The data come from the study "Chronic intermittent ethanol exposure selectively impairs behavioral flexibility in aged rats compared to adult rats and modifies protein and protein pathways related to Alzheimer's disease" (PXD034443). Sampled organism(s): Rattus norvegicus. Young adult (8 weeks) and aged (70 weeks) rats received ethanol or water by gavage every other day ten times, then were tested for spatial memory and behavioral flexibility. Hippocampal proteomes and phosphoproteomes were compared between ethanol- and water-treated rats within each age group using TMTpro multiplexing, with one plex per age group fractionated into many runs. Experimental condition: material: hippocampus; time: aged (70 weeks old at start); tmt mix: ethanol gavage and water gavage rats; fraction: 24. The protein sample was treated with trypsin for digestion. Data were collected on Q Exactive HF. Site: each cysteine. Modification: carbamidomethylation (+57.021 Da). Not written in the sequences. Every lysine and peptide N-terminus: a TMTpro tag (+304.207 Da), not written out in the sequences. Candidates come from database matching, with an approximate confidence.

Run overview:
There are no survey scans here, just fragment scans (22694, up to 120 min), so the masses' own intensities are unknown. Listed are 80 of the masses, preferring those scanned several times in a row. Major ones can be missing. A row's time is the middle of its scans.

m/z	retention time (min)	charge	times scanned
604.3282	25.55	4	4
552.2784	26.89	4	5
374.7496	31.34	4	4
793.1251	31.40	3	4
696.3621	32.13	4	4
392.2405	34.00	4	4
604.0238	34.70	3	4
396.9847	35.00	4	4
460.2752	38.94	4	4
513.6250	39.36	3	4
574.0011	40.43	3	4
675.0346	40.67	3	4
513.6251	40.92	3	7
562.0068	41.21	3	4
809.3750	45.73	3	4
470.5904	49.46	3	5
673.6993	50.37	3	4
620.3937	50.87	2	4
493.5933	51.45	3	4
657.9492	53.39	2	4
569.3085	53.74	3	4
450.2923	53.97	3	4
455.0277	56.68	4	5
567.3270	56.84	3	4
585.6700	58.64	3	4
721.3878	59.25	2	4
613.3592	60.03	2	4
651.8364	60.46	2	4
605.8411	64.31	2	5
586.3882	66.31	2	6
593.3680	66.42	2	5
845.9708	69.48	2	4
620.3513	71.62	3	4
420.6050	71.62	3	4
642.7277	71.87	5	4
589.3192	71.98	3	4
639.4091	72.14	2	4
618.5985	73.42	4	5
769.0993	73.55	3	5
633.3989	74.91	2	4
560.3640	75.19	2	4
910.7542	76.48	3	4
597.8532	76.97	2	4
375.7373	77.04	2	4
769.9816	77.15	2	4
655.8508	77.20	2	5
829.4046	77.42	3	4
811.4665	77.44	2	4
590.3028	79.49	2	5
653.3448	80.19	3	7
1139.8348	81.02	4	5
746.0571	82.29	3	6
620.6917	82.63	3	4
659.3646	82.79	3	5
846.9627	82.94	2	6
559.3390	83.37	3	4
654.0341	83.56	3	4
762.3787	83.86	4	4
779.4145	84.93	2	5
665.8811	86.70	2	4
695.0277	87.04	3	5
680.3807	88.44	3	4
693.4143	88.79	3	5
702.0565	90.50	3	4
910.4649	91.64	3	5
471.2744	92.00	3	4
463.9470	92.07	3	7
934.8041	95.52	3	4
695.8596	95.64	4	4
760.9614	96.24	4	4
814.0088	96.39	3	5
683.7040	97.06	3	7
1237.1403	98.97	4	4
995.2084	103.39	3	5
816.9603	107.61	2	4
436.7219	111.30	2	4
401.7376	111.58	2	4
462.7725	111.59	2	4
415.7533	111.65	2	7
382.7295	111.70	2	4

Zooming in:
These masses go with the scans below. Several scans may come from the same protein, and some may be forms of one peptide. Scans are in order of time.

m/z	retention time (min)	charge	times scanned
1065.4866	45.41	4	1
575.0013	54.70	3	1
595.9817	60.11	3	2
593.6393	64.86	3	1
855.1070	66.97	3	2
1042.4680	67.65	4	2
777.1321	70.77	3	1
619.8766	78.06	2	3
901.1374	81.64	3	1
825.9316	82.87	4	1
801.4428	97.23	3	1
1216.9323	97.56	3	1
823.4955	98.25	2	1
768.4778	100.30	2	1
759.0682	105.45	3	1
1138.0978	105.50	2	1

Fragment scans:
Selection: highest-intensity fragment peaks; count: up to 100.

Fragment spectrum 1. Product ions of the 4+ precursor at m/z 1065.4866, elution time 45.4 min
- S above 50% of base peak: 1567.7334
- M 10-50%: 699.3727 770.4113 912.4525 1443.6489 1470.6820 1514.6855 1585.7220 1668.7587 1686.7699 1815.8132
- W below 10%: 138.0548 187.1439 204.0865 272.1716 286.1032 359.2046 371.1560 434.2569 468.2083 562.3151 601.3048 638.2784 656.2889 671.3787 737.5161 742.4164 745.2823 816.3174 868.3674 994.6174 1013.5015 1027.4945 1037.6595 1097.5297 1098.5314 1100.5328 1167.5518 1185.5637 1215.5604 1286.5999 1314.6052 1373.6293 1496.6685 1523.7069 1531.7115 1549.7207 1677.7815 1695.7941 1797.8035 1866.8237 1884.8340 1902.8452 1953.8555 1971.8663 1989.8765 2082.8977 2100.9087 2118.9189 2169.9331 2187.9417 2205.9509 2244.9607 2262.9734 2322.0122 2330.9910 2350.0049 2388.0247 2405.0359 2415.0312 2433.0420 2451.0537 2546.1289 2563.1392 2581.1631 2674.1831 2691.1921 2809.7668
Putative peptide: EGAHAPCASEEAATESSESGSTLQPPSADSTPDVNQSPR
Estimated confidence: 0.99
From: MAP kinase-activating death domain protein (Madd, O08873)
Annotated peaks:
y2 272.1716
y3 359.2046
int PSAD 371.1560
b1 434.2569
int PPSAD 468.2083
b3 562.3151
y5 601.3048
a4 671.3787
b4 699.3727
a5 742.4164
b5 770.4113
y8 912.4525
y9 1013.5015
b7 1027.4945
b8 1098.5314
y10 1100.5328
b9-H2O 1167.5518
b9 1185.5637
y11 1215.5604
y12 1286.5999
b10 1314.6052
y13 1373.6293
b11 1443.6489
y14 1470.6820
b12-H2O 1496.6685
b12 1514.6855
y15-H2O 1549.7207
y15 1567.7334
b13 1585.7220
b14-H2O 1668.7587
y16-H2O 1677.7815
b14 1686.7699
y16 1695.7941
b15-H2O 1797.8035
b15 1815.8132
y37++ 1884.8340
b16 1902.8452
b17-H2O 1971.8663
b17 1989.8765
b18-H2O 2100.9087
b18 2118.9189
b19-H2O 2187.9417
b19 2205.9509
b20-H2O 2244.9607
b20 2262.9734
a21 2322.0122
b21 2350.0049
b22-H2O 2433.0420
b22 2451.0537
b23-H2O 2546.1289

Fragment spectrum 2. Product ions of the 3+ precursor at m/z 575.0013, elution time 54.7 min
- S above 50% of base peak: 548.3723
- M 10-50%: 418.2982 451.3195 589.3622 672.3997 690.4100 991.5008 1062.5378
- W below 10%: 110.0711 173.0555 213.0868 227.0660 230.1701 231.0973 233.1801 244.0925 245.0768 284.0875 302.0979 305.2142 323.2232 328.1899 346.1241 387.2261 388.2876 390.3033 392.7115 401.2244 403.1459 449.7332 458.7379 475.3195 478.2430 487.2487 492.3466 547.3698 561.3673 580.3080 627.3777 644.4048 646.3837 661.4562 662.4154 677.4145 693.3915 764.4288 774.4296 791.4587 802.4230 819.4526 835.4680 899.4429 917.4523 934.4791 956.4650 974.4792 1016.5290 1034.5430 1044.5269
Putative peptide: IGNTEDGALPK
Estimated confidence: 0.99
From: (E3-independent) E2 ubiquitin-conjugating enzyme (Ube2o, A0A8I6A0W6)
Annotated peaks:
int DG 173.0555
int TE-H2O 213.0868
int ED-H2O 227.0660
int TE 231.0973
int DGA 244.0925
int ED 245.0768
int EDG-H2O 284.0875
int EDG 302.0979
tag ion 305.2142
int TED 346.1241
a1 390.3033
int TEDG 403.1459
b1 418.2982
y1 451.3195
b2 475.3195
y2 548.3723
a3 561.3673
b3 589.3622
y3 661.4562
a4 662.4154
b4-H2O 672.3997
b4 690.4100
a5 791.4587
b5-NH3 802.4230
b5 819.4526
b6-NH3 917.4523
b6 934.4791
b7-NH3 974.4792
b7 991.5008
a8 1034.5430
b8-H2O 1044.5269
b8 1062.5378

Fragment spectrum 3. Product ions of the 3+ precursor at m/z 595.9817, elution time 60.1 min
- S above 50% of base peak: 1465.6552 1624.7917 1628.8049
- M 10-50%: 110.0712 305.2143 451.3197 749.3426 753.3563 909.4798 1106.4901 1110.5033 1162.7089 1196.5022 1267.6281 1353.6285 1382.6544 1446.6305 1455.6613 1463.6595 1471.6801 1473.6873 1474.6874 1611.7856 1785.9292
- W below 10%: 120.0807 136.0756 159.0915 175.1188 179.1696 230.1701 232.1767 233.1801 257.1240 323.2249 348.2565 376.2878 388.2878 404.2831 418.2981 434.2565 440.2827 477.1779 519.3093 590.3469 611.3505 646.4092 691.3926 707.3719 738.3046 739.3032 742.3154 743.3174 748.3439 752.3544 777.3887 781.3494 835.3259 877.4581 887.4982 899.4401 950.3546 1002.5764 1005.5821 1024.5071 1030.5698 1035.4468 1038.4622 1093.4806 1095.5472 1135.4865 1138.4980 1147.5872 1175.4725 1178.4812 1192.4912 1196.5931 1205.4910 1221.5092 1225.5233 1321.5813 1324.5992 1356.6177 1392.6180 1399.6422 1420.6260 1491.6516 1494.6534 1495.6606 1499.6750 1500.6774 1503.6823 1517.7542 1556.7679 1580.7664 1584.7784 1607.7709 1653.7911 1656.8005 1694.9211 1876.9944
Putative peptide: VDATADYICK and a sodium ion in place of a proton (+21.982 Da), position not fixed by the fragments
Estimated confidence: 0.40
From: ATP-citrate synthase (Acly, P16638), if the peptide is right
Annotated peaks:
imm. Y 136.0756
tag ion 305.2143
a1 376.2878
b1 404.2831
y1 451.3197
b2 519.3093
b3 590.3469
y2 611.3505
b4 691.3926
y4 887.4982
b6 899.4401
y5 1024.5071
y6 1095.5472
y7 1196.5931
y8 1267.6281
y9 1382.6544
prec 1785.9292

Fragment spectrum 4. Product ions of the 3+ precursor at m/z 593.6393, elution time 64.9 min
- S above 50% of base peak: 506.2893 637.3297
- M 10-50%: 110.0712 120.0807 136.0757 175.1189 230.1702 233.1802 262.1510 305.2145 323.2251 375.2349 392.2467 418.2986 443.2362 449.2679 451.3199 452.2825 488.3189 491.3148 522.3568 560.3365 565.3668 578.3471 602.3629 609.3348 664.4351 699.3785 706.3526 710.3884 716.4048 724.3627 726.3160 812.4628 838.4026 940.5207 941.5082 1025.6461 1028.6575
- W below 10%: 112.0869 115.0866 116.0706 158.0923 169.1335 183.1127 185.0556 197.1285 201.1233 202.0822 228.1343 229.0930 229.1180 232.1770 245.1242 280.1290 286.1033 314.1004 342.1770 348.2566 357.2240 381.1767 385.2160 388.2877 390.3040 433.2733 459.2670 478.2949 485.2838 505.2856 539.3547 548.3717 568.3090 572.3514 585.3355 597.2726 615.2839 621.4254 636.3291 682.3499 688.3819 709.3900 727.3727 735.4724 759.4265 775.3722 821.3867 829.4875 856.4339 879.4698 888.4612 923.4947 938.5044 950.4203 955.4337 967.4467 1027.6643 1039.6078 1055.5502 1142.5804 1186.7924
Putative peptide: SGGMSNELN(-17.03)NIISR
Estimated confidence: 0.45
Alternatives: SGGMSNELNN(-17.03)IISR, probability 0.25
From: ATP-citrate synthase (Acly, P16638), if the peptide is right
Annotated peaks under the best match:
imm. R-NH3 112.0869
y1-NH3 158.0923
y1 175.1189
y2-NH3 245.1242
y2 262.1510
tag ion 305.2145
y3-H2O 357.2240
y3 375.2349
b1 392.2467
b2 449.2679
a3 478.2949
y4 488.3189
b3 506.2893
y5-NH3 585.3355
y5 602.3629
a4 609.3348
b4 637.3297
y6-NH3 682.3499
y6 699.3785
b5-H2O 706.3526
b5 724.3627
y7 812.4628
b6 838.4026
y8-H2O 923.4947
y8 941.5082
b7-NH3 950.4203
b7 967.4467
y9 1055.5502
y10 1142.5804

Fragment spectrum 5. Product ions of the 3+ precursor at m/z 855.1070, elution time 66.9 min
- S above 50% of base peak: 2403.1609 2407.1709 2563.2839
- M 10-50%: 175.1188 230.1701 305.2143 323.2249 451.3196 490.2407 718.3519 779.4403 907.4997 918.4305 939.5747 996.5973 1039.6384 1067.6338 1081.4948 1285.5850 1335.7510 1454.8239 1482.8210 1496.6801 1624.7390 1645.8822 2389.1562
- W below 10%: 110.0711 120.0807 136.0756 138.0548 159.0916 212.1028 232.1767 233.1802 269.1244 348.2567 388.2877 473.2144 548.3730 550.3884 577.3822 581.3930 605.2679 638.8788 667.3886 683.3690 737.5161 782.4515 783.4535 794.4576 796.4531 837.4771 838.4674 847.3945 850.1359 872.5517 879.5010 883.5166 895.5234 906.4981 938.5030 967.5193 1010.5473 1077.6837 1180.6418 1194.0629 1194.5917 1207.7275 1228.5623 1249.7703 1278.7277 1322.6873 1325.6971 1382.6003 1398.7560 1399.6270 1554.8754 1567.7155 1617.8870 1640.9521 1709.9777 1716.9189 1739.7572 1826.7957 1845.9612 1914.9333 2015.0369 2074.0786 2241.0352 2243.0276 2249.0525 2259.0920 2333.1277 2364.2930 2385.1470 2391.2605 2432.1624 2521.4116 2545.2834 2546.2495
Putative peptide: KSN(+0.98)GAPNGFYAEIDWER
Estimated confidence: 0.99
From: SH3-containing GRB2-like protein 3-interacting protein 1 (Sgip1, P0DJJ3)
Annotated peaks:
imm. F 120.0807
imm. Y 136.0756
imm. W 159.0916
y1 175.1188
int PN 212.1028
int PNG 269.1244
tag ion 305.2143
y3-NH3 473.2144
y3 490.2407
y4 605.2679
y5 718.3519
b1 737.5161
y6 847.3945
y7 918.4305
b3 939.5747
b4 996.5973
a5 1039.6384
b5 1067.6338
y8 1081.4948
y9 1228.5623
b7 1278.7277
y10 1285.5850
b8 1335.7510
y11-NH3 1382.6003
y11 1399.6270
a9 1454.8239
b9 1482.8210
y12 1496.6801
y13 1567.7155
a10 1617.8870
y14 1624.7390
b10 1645.8822
b11 1716.9189
y15 1739.7572
y16 1826.7957
b12 1845.9612
b14 2074.0786

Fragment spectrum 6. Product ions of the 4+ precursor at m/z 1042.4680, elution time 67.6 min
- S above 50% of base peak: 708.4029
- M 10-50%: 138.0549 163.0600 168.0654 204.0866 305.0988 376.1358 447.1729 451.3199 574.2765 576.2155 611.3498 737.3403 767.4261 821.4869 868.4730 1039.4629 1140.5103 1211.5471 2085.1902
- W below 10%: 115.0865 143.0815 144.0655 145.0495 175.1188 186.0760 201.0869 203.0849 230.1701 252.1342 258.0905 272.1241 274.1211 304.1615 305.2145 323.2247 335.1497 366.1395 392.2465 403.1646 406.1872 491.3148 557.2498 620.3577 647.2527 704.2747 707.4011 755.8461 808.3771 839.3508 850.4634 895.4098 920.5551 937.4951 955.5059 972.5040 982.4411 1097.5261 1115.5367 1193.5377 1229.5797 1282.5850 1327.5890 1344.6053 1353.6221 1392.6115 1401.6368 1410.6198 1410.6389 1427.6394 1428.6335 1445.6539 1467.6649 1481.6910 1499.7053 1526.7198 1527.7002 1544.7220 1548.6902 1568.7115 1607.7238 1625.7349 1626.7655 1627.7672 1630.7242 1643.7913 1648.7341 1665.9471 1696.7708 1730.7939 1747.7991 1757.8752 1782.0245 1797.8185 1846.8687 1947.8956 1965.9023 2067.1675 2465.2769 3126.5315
Putative peptide: no reliable match

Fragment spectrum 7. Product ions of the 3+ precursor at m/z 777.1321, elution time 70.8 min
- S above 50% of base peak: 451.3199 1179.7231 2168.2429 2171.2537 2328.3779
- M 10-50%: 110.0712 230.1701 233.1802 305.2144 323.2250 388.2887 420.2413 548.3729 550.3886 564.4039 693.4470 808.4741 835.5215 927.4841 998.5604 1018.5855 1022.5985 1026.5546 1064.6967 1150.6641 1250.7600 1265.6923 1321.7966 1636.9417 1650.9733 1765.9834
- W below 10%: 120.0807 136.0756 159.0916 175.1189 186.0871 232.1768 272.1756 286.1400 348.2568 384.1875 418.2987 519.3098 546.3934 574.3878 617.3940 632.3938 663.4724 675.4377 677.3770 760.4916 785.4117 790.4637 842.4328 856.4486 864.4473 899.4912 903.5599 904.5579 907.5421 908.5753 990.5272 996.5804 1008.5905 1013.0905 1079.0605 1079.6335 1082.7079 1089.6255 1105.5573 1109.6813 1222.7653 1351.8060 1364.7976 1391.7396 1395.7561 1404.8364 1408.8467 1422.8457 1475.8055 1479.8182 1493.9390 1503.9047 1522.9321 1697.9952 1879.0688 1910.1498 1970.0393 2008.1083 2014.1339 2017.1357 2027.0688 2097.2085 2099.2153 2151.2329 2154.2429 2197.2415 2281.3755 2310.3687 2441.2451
Putative peptide: DVLKN(+0.98)AATVDELK
Estimated confidence: 0.99
From: SH3-containing GRB2-like protein 3-interacting protein 1 (Sgip1, P0DJJ3)
Annotated peaks:
tag ion 305.2144
b1 420.2413
y1 451.3199
b2 519.3098
y2-H2O 546.3934
y2 564.4039
b3 632.3938
y3-H2O 675.4377
y3 693.4470
int VLKN(+0.98) 760.4916
y4-H2O 790.4637
y4 808.4741
y5 907.5421
y6 1008.5905
b4 1064.6967
y7 1079.6335
y8 1150.6641
b5 1179.7231
a6 1222.7653
b6 1250.7600
y9 1265.6923
b7 1321.7966
b8-H2O 1404.8364
b8 1422.8457
b9-H2O 1503.9047
b10 1636.9417
y10 1697.9952
b11 1765.9834
b12 1879.0688
y12 1910.1498

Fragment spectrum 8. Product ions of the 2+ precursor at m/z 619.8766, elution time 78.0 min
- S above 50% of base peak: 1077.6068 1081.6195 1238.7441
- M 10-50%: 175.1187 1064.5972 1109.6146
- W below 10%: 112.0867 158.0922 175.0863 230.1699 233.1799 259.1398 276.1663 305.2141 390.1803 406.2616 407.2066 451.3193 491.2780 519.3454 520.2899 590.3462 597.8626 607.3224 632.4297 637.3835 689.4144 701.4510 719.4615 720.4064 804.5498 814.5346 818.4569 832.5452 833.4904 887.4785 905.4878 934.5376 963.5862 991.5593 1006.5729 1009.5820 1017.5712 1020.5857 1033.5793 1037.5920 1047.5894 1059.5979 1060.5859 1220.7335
Putative peptide: TILSLMTR
Estimated confidence: 0.99
From: ATP-citrate synthase (Acly, P16638)
Annotated peaks:
imm. R-NH3 112.0867
y1-NH3 158.0922
y1 175.1187
y2-NH3 259.1398
y2 276.1663
tag ion 305.2141
y3-NH3 390.1803
b1 406.2616
y3 407.2066
b2 519.3454
y4 520.2899
y5 607.3224
b3 632.4297
b4-H2O 701.4510
b4 719.4615
y6 720.4064
a5 804.5498
b5-H2O 814.5346
b5 832.5452
y7 833.4904
b6 963.5862
prec 1238.7441

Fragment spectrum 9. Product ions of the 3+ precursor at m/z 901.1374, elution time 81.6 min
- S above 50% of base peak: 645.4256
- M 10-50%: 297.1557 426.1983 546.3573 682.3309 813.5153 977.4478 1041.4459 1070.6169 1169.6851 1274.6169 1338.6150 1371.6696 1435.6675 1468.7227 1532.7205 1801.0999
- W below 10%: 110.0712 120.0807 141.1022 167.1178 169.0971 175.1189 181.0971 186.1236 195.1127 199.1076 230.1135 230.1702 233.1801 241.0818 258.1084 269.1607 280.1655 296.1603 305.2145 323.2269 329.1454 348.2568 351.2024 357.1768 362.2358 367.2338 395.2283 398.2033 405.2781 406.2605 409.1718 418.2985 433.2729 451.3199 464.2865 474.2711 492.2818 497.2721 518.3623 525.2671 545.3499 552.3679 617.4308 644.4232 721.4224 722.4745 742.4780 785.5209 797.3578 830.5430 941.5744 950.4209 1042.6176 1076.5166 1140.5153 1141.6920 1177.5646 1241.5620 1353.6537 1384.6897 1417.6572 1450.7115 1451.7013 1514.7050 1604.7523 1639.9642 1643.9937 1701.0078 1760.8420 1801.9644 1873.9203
Putative peptide: GAIVPAQEVPPPTVPM(+15.99)DYSWAR
Estimated confidence: 0.99
From: ATP-citrate synthase (Acly, P16638)
Annotated peaks:
int PA-CO 141.1022
int PP-CO 167.1178
int PA 169.0971
y1 175.1189
int PT-H2O 181.0971
int PP 195.1127
int PT 199.1076
int QE-CO 230.1135
int QE 258.1084
int PPT 296.1603
int PAQ 297.1557
tag ion 305.2145
int AQE 329.1454
int QEV 357.1768
b1 362.2358
int PPTV 395.2283
a2 405.2781
int PAQE 426.1983
b2 433.2729
int PPPTV 492.2818
a3 518.3623
int PAQEV 525.2671
b3 546.3573
a4 617.4308
b4 645.4256
y5 682.3309
b5 742.4780
a6 785.5209
y6 797.3578
b6 813.5153
b7 941.5744
y8-CH4SO 977.4478
y8 1041.4459
a8 1042.6176
b8 1070.6169
y9-CH4SO 1076.5166
y9 1140.5153
a9 1141.6920
b9 1169.6851
y10-CH4SO 1177.5646
y10 1241.5620
y11-CH4SO 1274.6169
y11 1338.6150
y12-CH4SO 1371.6696
y12-H2O 1417.6572
y12 1435.6675
y13-CH4SO 1468.7227
y13-H2O 1514.7050
y13 1532.7205
y15 1760.8420

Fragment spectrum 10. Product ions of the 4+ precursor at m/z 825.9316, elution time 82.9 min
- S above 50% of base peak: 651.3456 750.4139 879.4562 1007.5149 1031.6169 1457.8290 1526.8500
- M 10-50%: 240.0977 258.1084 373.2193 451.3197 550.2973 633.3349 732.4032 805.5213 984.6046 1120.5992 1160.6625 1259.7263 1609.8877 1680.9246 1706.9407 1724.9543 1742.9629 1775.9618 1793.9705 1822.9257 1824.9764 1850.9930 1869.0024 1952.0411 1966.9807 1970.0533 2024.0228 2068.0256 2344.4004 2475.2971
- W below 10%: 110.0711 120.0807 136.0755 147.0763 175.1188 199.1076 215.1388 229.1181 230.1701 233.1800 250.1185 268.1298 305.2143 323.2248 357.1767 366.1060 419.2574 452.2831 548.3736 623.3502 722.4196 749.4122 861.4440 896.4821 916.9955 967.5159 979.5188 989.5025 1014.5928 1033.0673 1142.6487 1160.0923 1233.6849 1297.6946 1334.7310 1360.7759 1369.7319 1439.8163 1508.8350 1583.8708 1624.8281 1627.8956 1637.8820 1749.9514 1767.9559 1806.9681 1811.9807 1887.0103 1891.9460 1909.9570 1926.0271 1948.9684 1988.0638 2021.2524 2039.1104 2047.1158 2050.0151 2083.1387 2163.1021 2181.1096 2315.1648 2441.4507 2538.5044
Putative peptide: NMTVEQLLTGSPTS(+79.97)PTVEPEKPTR
Estimated confidence: 0.98
From: (E3-independent) E2 ubiquitin-conjugating enzyme (Ube2o, A0A8I6A0W6)
Annotated peaks:
y1 175.1188
int PT 199.1076
int LT 215.1388
int VE 229.1181
int EQ-H2O 240.0977
int EQ 258.1084
tag ion 305.2143
int VEQ 357.1767
int PTS(+79.97) 366.1060
y3 373.2193
b1 419.2574
b2 550.2973
a3 623.3502
b3-H2O 633.3349
b3 651.3456
a4 722.4196
b4-H2O 732.4032
b4 750.4139
y4 805.5213
b5-H2O 861.4440
b5 879.4562
a6 979.5188
b6-H2O 989.5025
b6 1007.5149
y6-NH3 1014.5928
y6 1031.6169
b7 1120.5992
y7-H2O 1142.6487
y7 1160.6625
b8 1233.6849
y8 1259.7263
b9 1334.7310
y9 1360.7759
y10-H2O 1439.8163
y10 1457.8290
y11-H3PO4 1526.8500
y11 1624.8281
y12-H3PO4 1627.8956
y13-H3PO4 1724.9543
y14-H3PO4 1811.9807
y13 1822.9257
y15-H3PO4 1869.0024
y14-H2O 1891.9460
y14 1909.9570
y15-H2O 1948.9684
y15 1966.9807
y16-H3PO4 1970.0533
y16-H2O 2050.0151
y16 2068.0256
y17-H3PO4 2083.1387
y17-H2O 2163.1021
y17 2181.1096

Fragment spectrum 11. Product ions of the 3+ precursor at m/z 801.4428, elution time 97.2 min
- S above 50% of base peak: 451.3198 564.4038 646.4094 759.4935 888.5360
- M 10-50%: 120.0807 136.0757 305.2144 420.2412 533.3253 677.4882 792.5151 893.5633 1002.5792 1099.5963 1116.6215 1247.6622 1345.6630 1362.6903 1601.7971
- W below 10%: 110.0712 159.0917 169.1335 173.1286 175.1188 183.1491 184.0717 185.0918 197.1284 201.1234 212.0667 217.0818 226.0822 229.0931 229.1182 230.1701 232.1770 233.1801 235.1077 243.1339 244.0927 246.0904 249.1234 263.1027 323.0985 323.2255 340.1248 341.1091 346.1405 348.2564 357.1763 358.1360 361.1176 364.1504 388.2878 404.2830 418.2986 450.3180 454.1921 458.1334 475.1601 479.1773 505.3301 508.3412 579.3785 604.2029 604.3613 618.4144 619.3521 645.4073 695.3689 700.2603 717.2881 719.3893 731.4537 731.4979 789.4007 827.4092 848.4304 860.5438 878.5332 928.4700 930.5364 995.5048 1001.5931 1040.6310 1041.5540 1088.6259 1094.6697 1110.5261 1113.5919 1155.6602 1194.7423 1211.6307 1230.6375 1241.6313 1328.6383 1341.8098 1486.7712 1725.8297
Putative peptide: DIILENNMDFTDIIK
Estimated confidence: 0.99
From: Small G protein signaling modulator 1 (Sgsm1, A0A8I6A6E1)
Annotated peaks:
imm. F 120.0807
int DI-CO 201.1234
int TD 217.0818
int EN-H2O 226.0822
int NN 229.0931
int DI 229.1182
int DF-CO 235.1077
int LE 243.1339
int EN 244.0927
int NM 246.0904
int FT 249.1234
int DF 263.1027
tag ion 305.2144
int ENN-H2O 340.1248
int DFT-H2O 346.1405
int LEN 357.1763
int ENN 358.1360
int NMD 361.1176
int DFT 364.1504
b1 420.2412
y1 451.3198
int NNMD 475.1601
int DFTD 479.1773
a2 505.3301
b2 533.3253
y2 564.4038
a3 618.4144
b3 646.4094
y3 677.4882
a4 731.4979
b4 759.4935
y4 792.5151
a5 860.5438
b5 888.5360
y5 893.5633
b6 1002.5792
y6 1040.6310
a7 1088.6259
b7-NH3 1099.5963
b7 1116.6215
y7 1155.6602
b8-NH3 1230.6375
b8 1247.6622
b9-NH3 1345.6630
b9 1362.6903
b12 1725.8297

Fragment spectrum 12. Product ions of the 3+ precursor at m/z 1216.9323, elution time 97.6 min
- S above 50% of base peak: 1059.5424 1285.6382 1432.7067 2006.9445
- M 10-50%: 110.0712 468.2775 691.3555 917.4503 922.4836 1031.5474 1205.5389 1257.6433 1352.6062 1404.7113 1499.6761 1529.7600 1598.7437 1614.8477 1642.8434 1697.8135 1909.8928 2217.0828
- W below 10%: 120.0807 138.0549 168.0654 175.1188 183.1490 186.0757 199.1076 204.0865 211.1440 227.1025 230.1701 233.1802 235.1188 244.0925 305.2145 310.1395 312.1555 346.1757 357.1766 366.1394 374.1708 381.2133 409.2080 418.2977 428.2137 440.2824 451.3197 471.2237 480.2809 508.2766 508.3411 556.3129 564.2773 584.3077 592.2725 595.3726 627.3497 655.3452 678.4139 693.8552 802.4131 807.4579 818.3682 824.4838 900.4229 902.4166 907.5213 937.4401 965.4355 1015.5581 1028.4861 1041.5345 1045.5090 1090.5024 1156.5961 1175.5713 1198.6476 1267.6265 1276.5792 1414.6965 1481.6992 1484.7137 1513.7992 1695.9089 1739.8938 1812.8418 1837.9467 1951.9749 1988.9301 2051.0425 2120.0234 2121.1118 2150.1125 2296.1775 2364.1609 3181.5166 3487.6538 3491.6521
Putative peptide: YPLEDHPEFPLPPDVVFFCQPEGCLSVR
Estimated confidence: 0.99
From: MAP kinase-activating death domain protein (Madd, O08873)
Annotated peaks:
imm. H 110.0712
imm. F 120.0807
y1 175.1188
int PL-CO 183.1490
int PE-CO 199.1076
int PL 211.1440
int PE 227.1025
int HP 235.1188
tag ion 305.2145
int PPD 310.1395
int PDV 312.1555
int PEF 374.1708
int PPDV 409.2080
a1 440.2824
b1 468.2775
int PEFP 471.2237
int PPDVV 508.2766
int PEFPL 584.3077
int PLEDH 592.2725
int PPDVVF 655.3452
b3 678.4139
y6 691.3555
b4 807.4579
y8-NH3 900.4229
y8 917.4503
b5 922.4836
y9-NH3 1028.4861
a6 1031.5474
b6-H2O 1041.5345
y9 1045.5090
b6 1059.5424
b7 1156.5961
y10 1205.5389
a8 1257.6433
b8-H2O 1267.6265
b8 1285.6382
y11 1352.6062
a9 1404.7113
b9-H2O 1414.6965
b9 1432.7067
y12 1499.6761
b10 1529.7600
y13 1598.7437
a11 1614.8477
b11 1642.8434
y14 1697.8135
b12 1739.8938
y15 1812.8418
y16 1909.8928
b14 1951.9749
y17-H2O 1988.9301
y17 2006.9445
b15 2051.0425
y18 2120.0234
b16 2150.1125
y19 2217.0828
y20 2364.1609
y27 3181.5166

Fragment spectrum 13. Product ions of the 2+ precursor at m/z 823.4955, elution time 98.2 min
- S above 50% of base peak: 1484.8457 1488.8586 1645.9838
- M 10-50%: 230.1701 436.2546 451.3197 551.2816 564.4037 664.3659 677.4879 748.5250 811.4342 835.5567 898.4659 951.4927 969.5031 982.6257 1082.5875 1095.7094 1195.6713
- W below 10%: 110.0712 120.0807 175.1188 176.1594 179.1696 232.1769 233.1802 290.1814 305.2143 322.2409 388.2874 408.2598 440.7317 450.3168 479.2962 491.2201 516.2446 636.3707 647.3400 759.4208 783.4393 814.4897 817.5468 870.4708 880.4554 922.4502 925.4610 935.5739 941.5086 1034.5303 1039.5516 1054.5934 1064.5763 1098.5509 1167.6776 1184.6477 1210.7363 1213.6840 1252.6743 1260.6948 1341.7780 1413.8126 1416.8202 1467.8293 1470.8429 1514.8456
Putative peptide: MDLFSALIK
Estimated confidence: 0.99
From: (E3-independent) E2 ubiquitin-conjugating enzyme (Ube2o, A0A8I6A0W6)
Annotated peaks:
imm. F 120.0807
tag ion 305.2143
a1 408.2598
b1 436.2546
y1 451.3197
b2 551.2816
y2 564.4037
a3 636.3707
b3 664.3659
y3 677.4879
y4 748.5250
a4 783.4393
b4 811.4342
prec-H2O++ 814.4897
y5-H2O 817.5468
y5 835.5567
a5 870.4708
b5-H2O 880.4554
b5 898.4659
a6 941.5086
b6-H2O 951.4927
b6 969.5031
y6 982.6257
a7 1054.5934
b7-H2O 1064.5763
b7 1082.5875
y7 1095.7094
a8 1167.6776
b8 1195.6713
y8 1210.7363
prec 1645.9838

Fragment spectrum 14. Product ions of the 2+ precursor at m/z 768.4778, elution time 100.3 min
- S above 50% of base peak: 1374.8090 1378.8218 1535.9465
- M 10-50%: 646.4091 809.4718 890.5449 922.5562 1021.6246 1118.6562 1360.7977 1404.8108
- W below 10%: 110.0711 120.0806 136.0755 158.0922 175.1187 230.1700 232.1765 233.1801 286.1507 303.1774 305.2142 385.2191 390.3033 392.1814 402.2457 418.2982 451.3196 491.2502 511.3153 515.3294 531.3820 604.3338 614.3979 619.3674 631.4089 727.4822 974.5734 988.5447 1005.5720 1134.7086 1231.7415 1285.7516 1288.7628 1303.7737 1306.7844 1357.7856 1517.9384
Putative peptide: LLDYLVIVGAR
Estimated confidence: 0.99
From: MAP kinase-activating death domain protein (Madd, O08873)
Annotated peaks:
imm. Y 136.0755
y1-NH3 158.0922
y1 175.1187
y3-NH3 286.1507
y3 303.1774
tag ion 305.2142
y4-NH3 385.2191
a1 390.3033
int LDY 392.1814
y4 402.2457
b1 418.2982
int DYLV 491.2502
y5 515.3294
b2 531.3820
y6 614.3979
b3 646.4091
y7 727.4822
b4 809.4718
y8 890.5449
b5 922.5562
y9-NH3 988.5447
y9 1005.5720
b6 1021.6246
y10 1118.6562
b7 1134.7086
prec 1535.9465

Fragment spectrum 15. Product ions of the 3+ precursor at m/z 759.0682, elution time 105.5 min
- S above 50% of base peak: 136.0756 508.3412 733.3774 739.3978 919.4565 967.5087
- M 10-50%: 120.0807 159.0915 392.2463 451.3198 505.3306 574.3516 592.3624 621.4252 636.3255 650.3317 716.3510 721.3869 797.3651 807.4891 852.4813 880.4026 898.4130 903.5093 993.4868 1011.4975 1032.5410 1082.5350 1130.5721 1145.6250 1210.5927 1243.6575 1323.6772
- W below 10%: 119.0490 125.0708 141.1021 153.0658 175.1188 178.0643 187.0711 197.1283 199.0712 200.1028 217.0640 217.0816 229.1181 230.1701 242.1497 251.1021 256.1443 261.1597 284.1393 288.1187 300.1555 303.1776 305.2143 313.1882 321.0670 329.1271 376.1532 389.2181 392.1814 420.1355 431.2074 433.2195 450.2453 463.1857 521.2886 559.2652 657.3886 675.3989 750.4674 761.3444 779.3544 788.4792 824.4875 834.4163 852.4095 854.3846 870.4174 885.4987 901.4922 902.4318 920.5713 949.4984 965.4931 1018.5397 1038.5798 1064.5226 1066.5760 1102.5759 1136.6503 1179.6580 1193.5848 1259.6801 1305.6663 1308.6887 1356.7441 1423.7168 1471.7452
Putative peptide: SLSM(+15.99)IDYLIWPWFQR
Estimated confidence: 0.99
From: Glutathione S-transferase omega-1 (Gsto1, Q9Z339)
Annotated peaks:
imm. F 120.0807
imm. Y 136.0756
imm. W 159.0915
y1 175.1188
int ID 229.1181
int WP-CO 256.1443
int WP 284.1393
y2 303.1776
tag ion 305.2143
int M(+15.99)ID 376.1532
int IDY 392.1814
b1 392.2463
int PWF 431.2074
y3-NH3 433.2195
y3 450.2453
int SM(+15.99)ID 463.1857
b2 505.3306
int PWFQ 559.2652
b3-H2O 574.3516
b3 592.3624
y4 636.3255
b4-CH4SO 675.3989
y5-NH3 716.3510
b4-H2O 721.3869
y5 733.3774
b4 739.3978
b5-CH4SO 788.4792
a5 824.4875
b5 852.4813
y6-NH3 902.4318
b6-CH4SO 903.5093
y6 919.4565
b6-H2O 949.4984
b6 967.5087
y7 1032.5410
b7-CH4SO 1066.5760
a7 1102.5759
b7 1130.5721
y8 1145.6250
b8-CH4SO 1179.6580
b8 1243.6575
y9 1308.6887
b9 1356.7441
y10 1423.7168

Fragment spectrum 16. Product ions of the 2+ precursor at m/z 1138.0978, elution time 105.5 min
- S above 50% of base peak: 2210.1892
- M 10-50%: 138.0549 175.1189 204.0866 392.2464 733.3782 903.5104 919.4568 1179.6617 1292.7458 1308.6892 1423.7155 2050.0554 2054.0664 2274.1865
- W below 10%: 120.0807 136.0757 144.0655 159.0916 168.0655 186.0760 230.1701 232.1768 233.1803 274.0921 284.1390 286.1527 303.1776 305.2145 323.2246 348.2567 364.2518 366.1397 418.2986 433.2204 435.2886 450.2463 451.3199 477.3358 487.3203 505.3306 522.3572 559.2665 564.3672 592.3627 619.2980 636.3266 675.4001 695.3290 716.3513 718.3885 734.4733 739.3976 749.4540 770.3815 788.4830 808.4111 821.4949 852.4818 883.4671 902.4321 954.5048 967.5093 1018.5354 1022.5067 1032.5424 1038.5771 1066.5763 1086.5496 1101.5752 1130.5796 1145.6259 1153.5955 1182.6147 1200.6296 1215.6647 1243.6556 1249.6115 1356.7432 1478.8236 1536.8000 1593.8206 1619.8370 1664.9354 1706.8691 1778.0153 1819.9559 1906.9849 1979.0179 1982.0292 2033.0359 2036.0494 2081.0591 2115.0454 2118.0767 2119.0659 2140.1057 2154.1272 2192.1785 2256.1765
The same neutral mass as scan 15, in a different charge state and at about the same time. The peaks in common include scan 15's y3, y4, y5, y6, y7, y8, y9 and y10.
Putative peptide: SLSM(+15.99)IDYLIWPWFQR
Estimated confidence: 0.99
From: Glutathione S-transferase omega-1 (Gsto1, Q9Z339)
Annotated peaks:
imm. F 120.0807
imm. Y 136.0757
imm. W 159.0916
y1 175.1189
y2-NH3 286.1527
y2 303.1776
tag ion 305.2145
a1 364.2518
b1 392.2464
y3-NH3 433.2204
y3 450.2463
a2 477.3358
b2-H2O 487.3203
b2 505.3306
int PWFQ 559.2665
a3 564.3672
b3 592.3627
y4-NH3 619.2980
y4 636.3266
b4-CH4SO 675.4001
y5-NH3 716.3513
y5 733.3782
b4 739.3976
b5-CH4SO 788.4830
b5 852.4818
y6-NH3 902.4321
b6-CH4SO 903.5104
y6 919.4568
b6 967.5093
y7 1032.5424
b7-CH4SO 1066.5763
b7 1130.5796
y8 1145.6259
b8-CH4SO 1179.6617
a8 1215.6647
b8 1243.6556
b9-CH4SO 1292.7458
y9 1308.6892
b9 1356.7432
y10 1423.7155
b10-CH4SO 1478.8236
y11 1536.8000
y12-CH4SO 1619.8370
y13-CH4SO 1706.8691
y14-CH4SO 1819.9559

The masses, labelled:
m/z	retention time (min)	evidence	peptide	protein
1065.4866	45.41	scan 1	EGAHAPCASEEAATESSESGSTLQPPSADSTPDVNQSPR	Madd
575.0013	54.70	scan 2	IGNTEDGALPK	Ube2o
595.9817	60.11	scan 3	VDATADYICK, carrying a sodium ion in place of a proton (+21.982 Da) at an undetermined site (only a guess)	Acly, if the peptide is right
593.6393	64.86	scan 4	SGGMSNELN(-17.03)NIISR (only a guess)	Acly, if the peptide is right
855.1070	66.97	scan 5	KSN(+0.98)GAPNGFYAEIDWER	Sgip1
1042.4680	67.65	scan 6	unknown	-
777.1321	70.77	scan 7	DVLKN(+0.98)AATVDELK	Sgip1
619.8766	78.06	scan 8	TILSLMTR	Acly
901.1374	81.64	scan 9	GAIVPAQEVPPPTVPM(+15.99)DYSWAR	Acly
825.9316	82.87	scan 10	NMTVEQLLTGSPTS(+79.97)PTVEPEKPTR	Ube2o
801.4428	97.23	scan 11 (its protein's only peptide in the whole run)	DIILENNMDFTDIIK	Sgsm1 (rests on one peptide)
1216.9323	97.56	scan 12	YPLEDHPEFPLPPDVVFFCQPEGCLSVR	Madd
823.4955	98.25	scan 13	MDLFSALIK	Ube2o
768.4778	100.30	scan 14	LLDYLVIVGAR	Madd
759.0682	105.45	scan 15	SLSM(+15.99)IDYLIWPWFQR	Gsto1
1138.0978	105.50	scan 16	SLSM(+15.99)IDYLIWPWFQR	Gsto1

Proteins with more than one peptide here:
- Scans 1, 12 and 14: 3 peptides of MAP kinase-activating death domain protein (Madd, O08873). These scans cover residues 10-20, 37-64 and 119-157 of its 1602 residues.
- Scans 2, 10 and 13: 3 peptides of (E3-independent) E2 ubiquitin-conjugating enzyme (Ube2o, A0A8I6A0W6). These scans cover residues 660-670, 826-849 and 982-990 of its 1291 residues.
- Scans 5 and 7: 2 peptides of SH3-containing GRB2-like protein 3-interacting protein 1 (Sgip1, P0DJJ3). These scans cover residues 59-75 and 128-140 of its 827 residues.
- Scans 8 and 9: 2 peptides of ATP-citrate synthase (Acly, P16638). These scans cover residues 322-329 and 807-828 of its 1100 residues. Scans 3 and 4 may belong here too.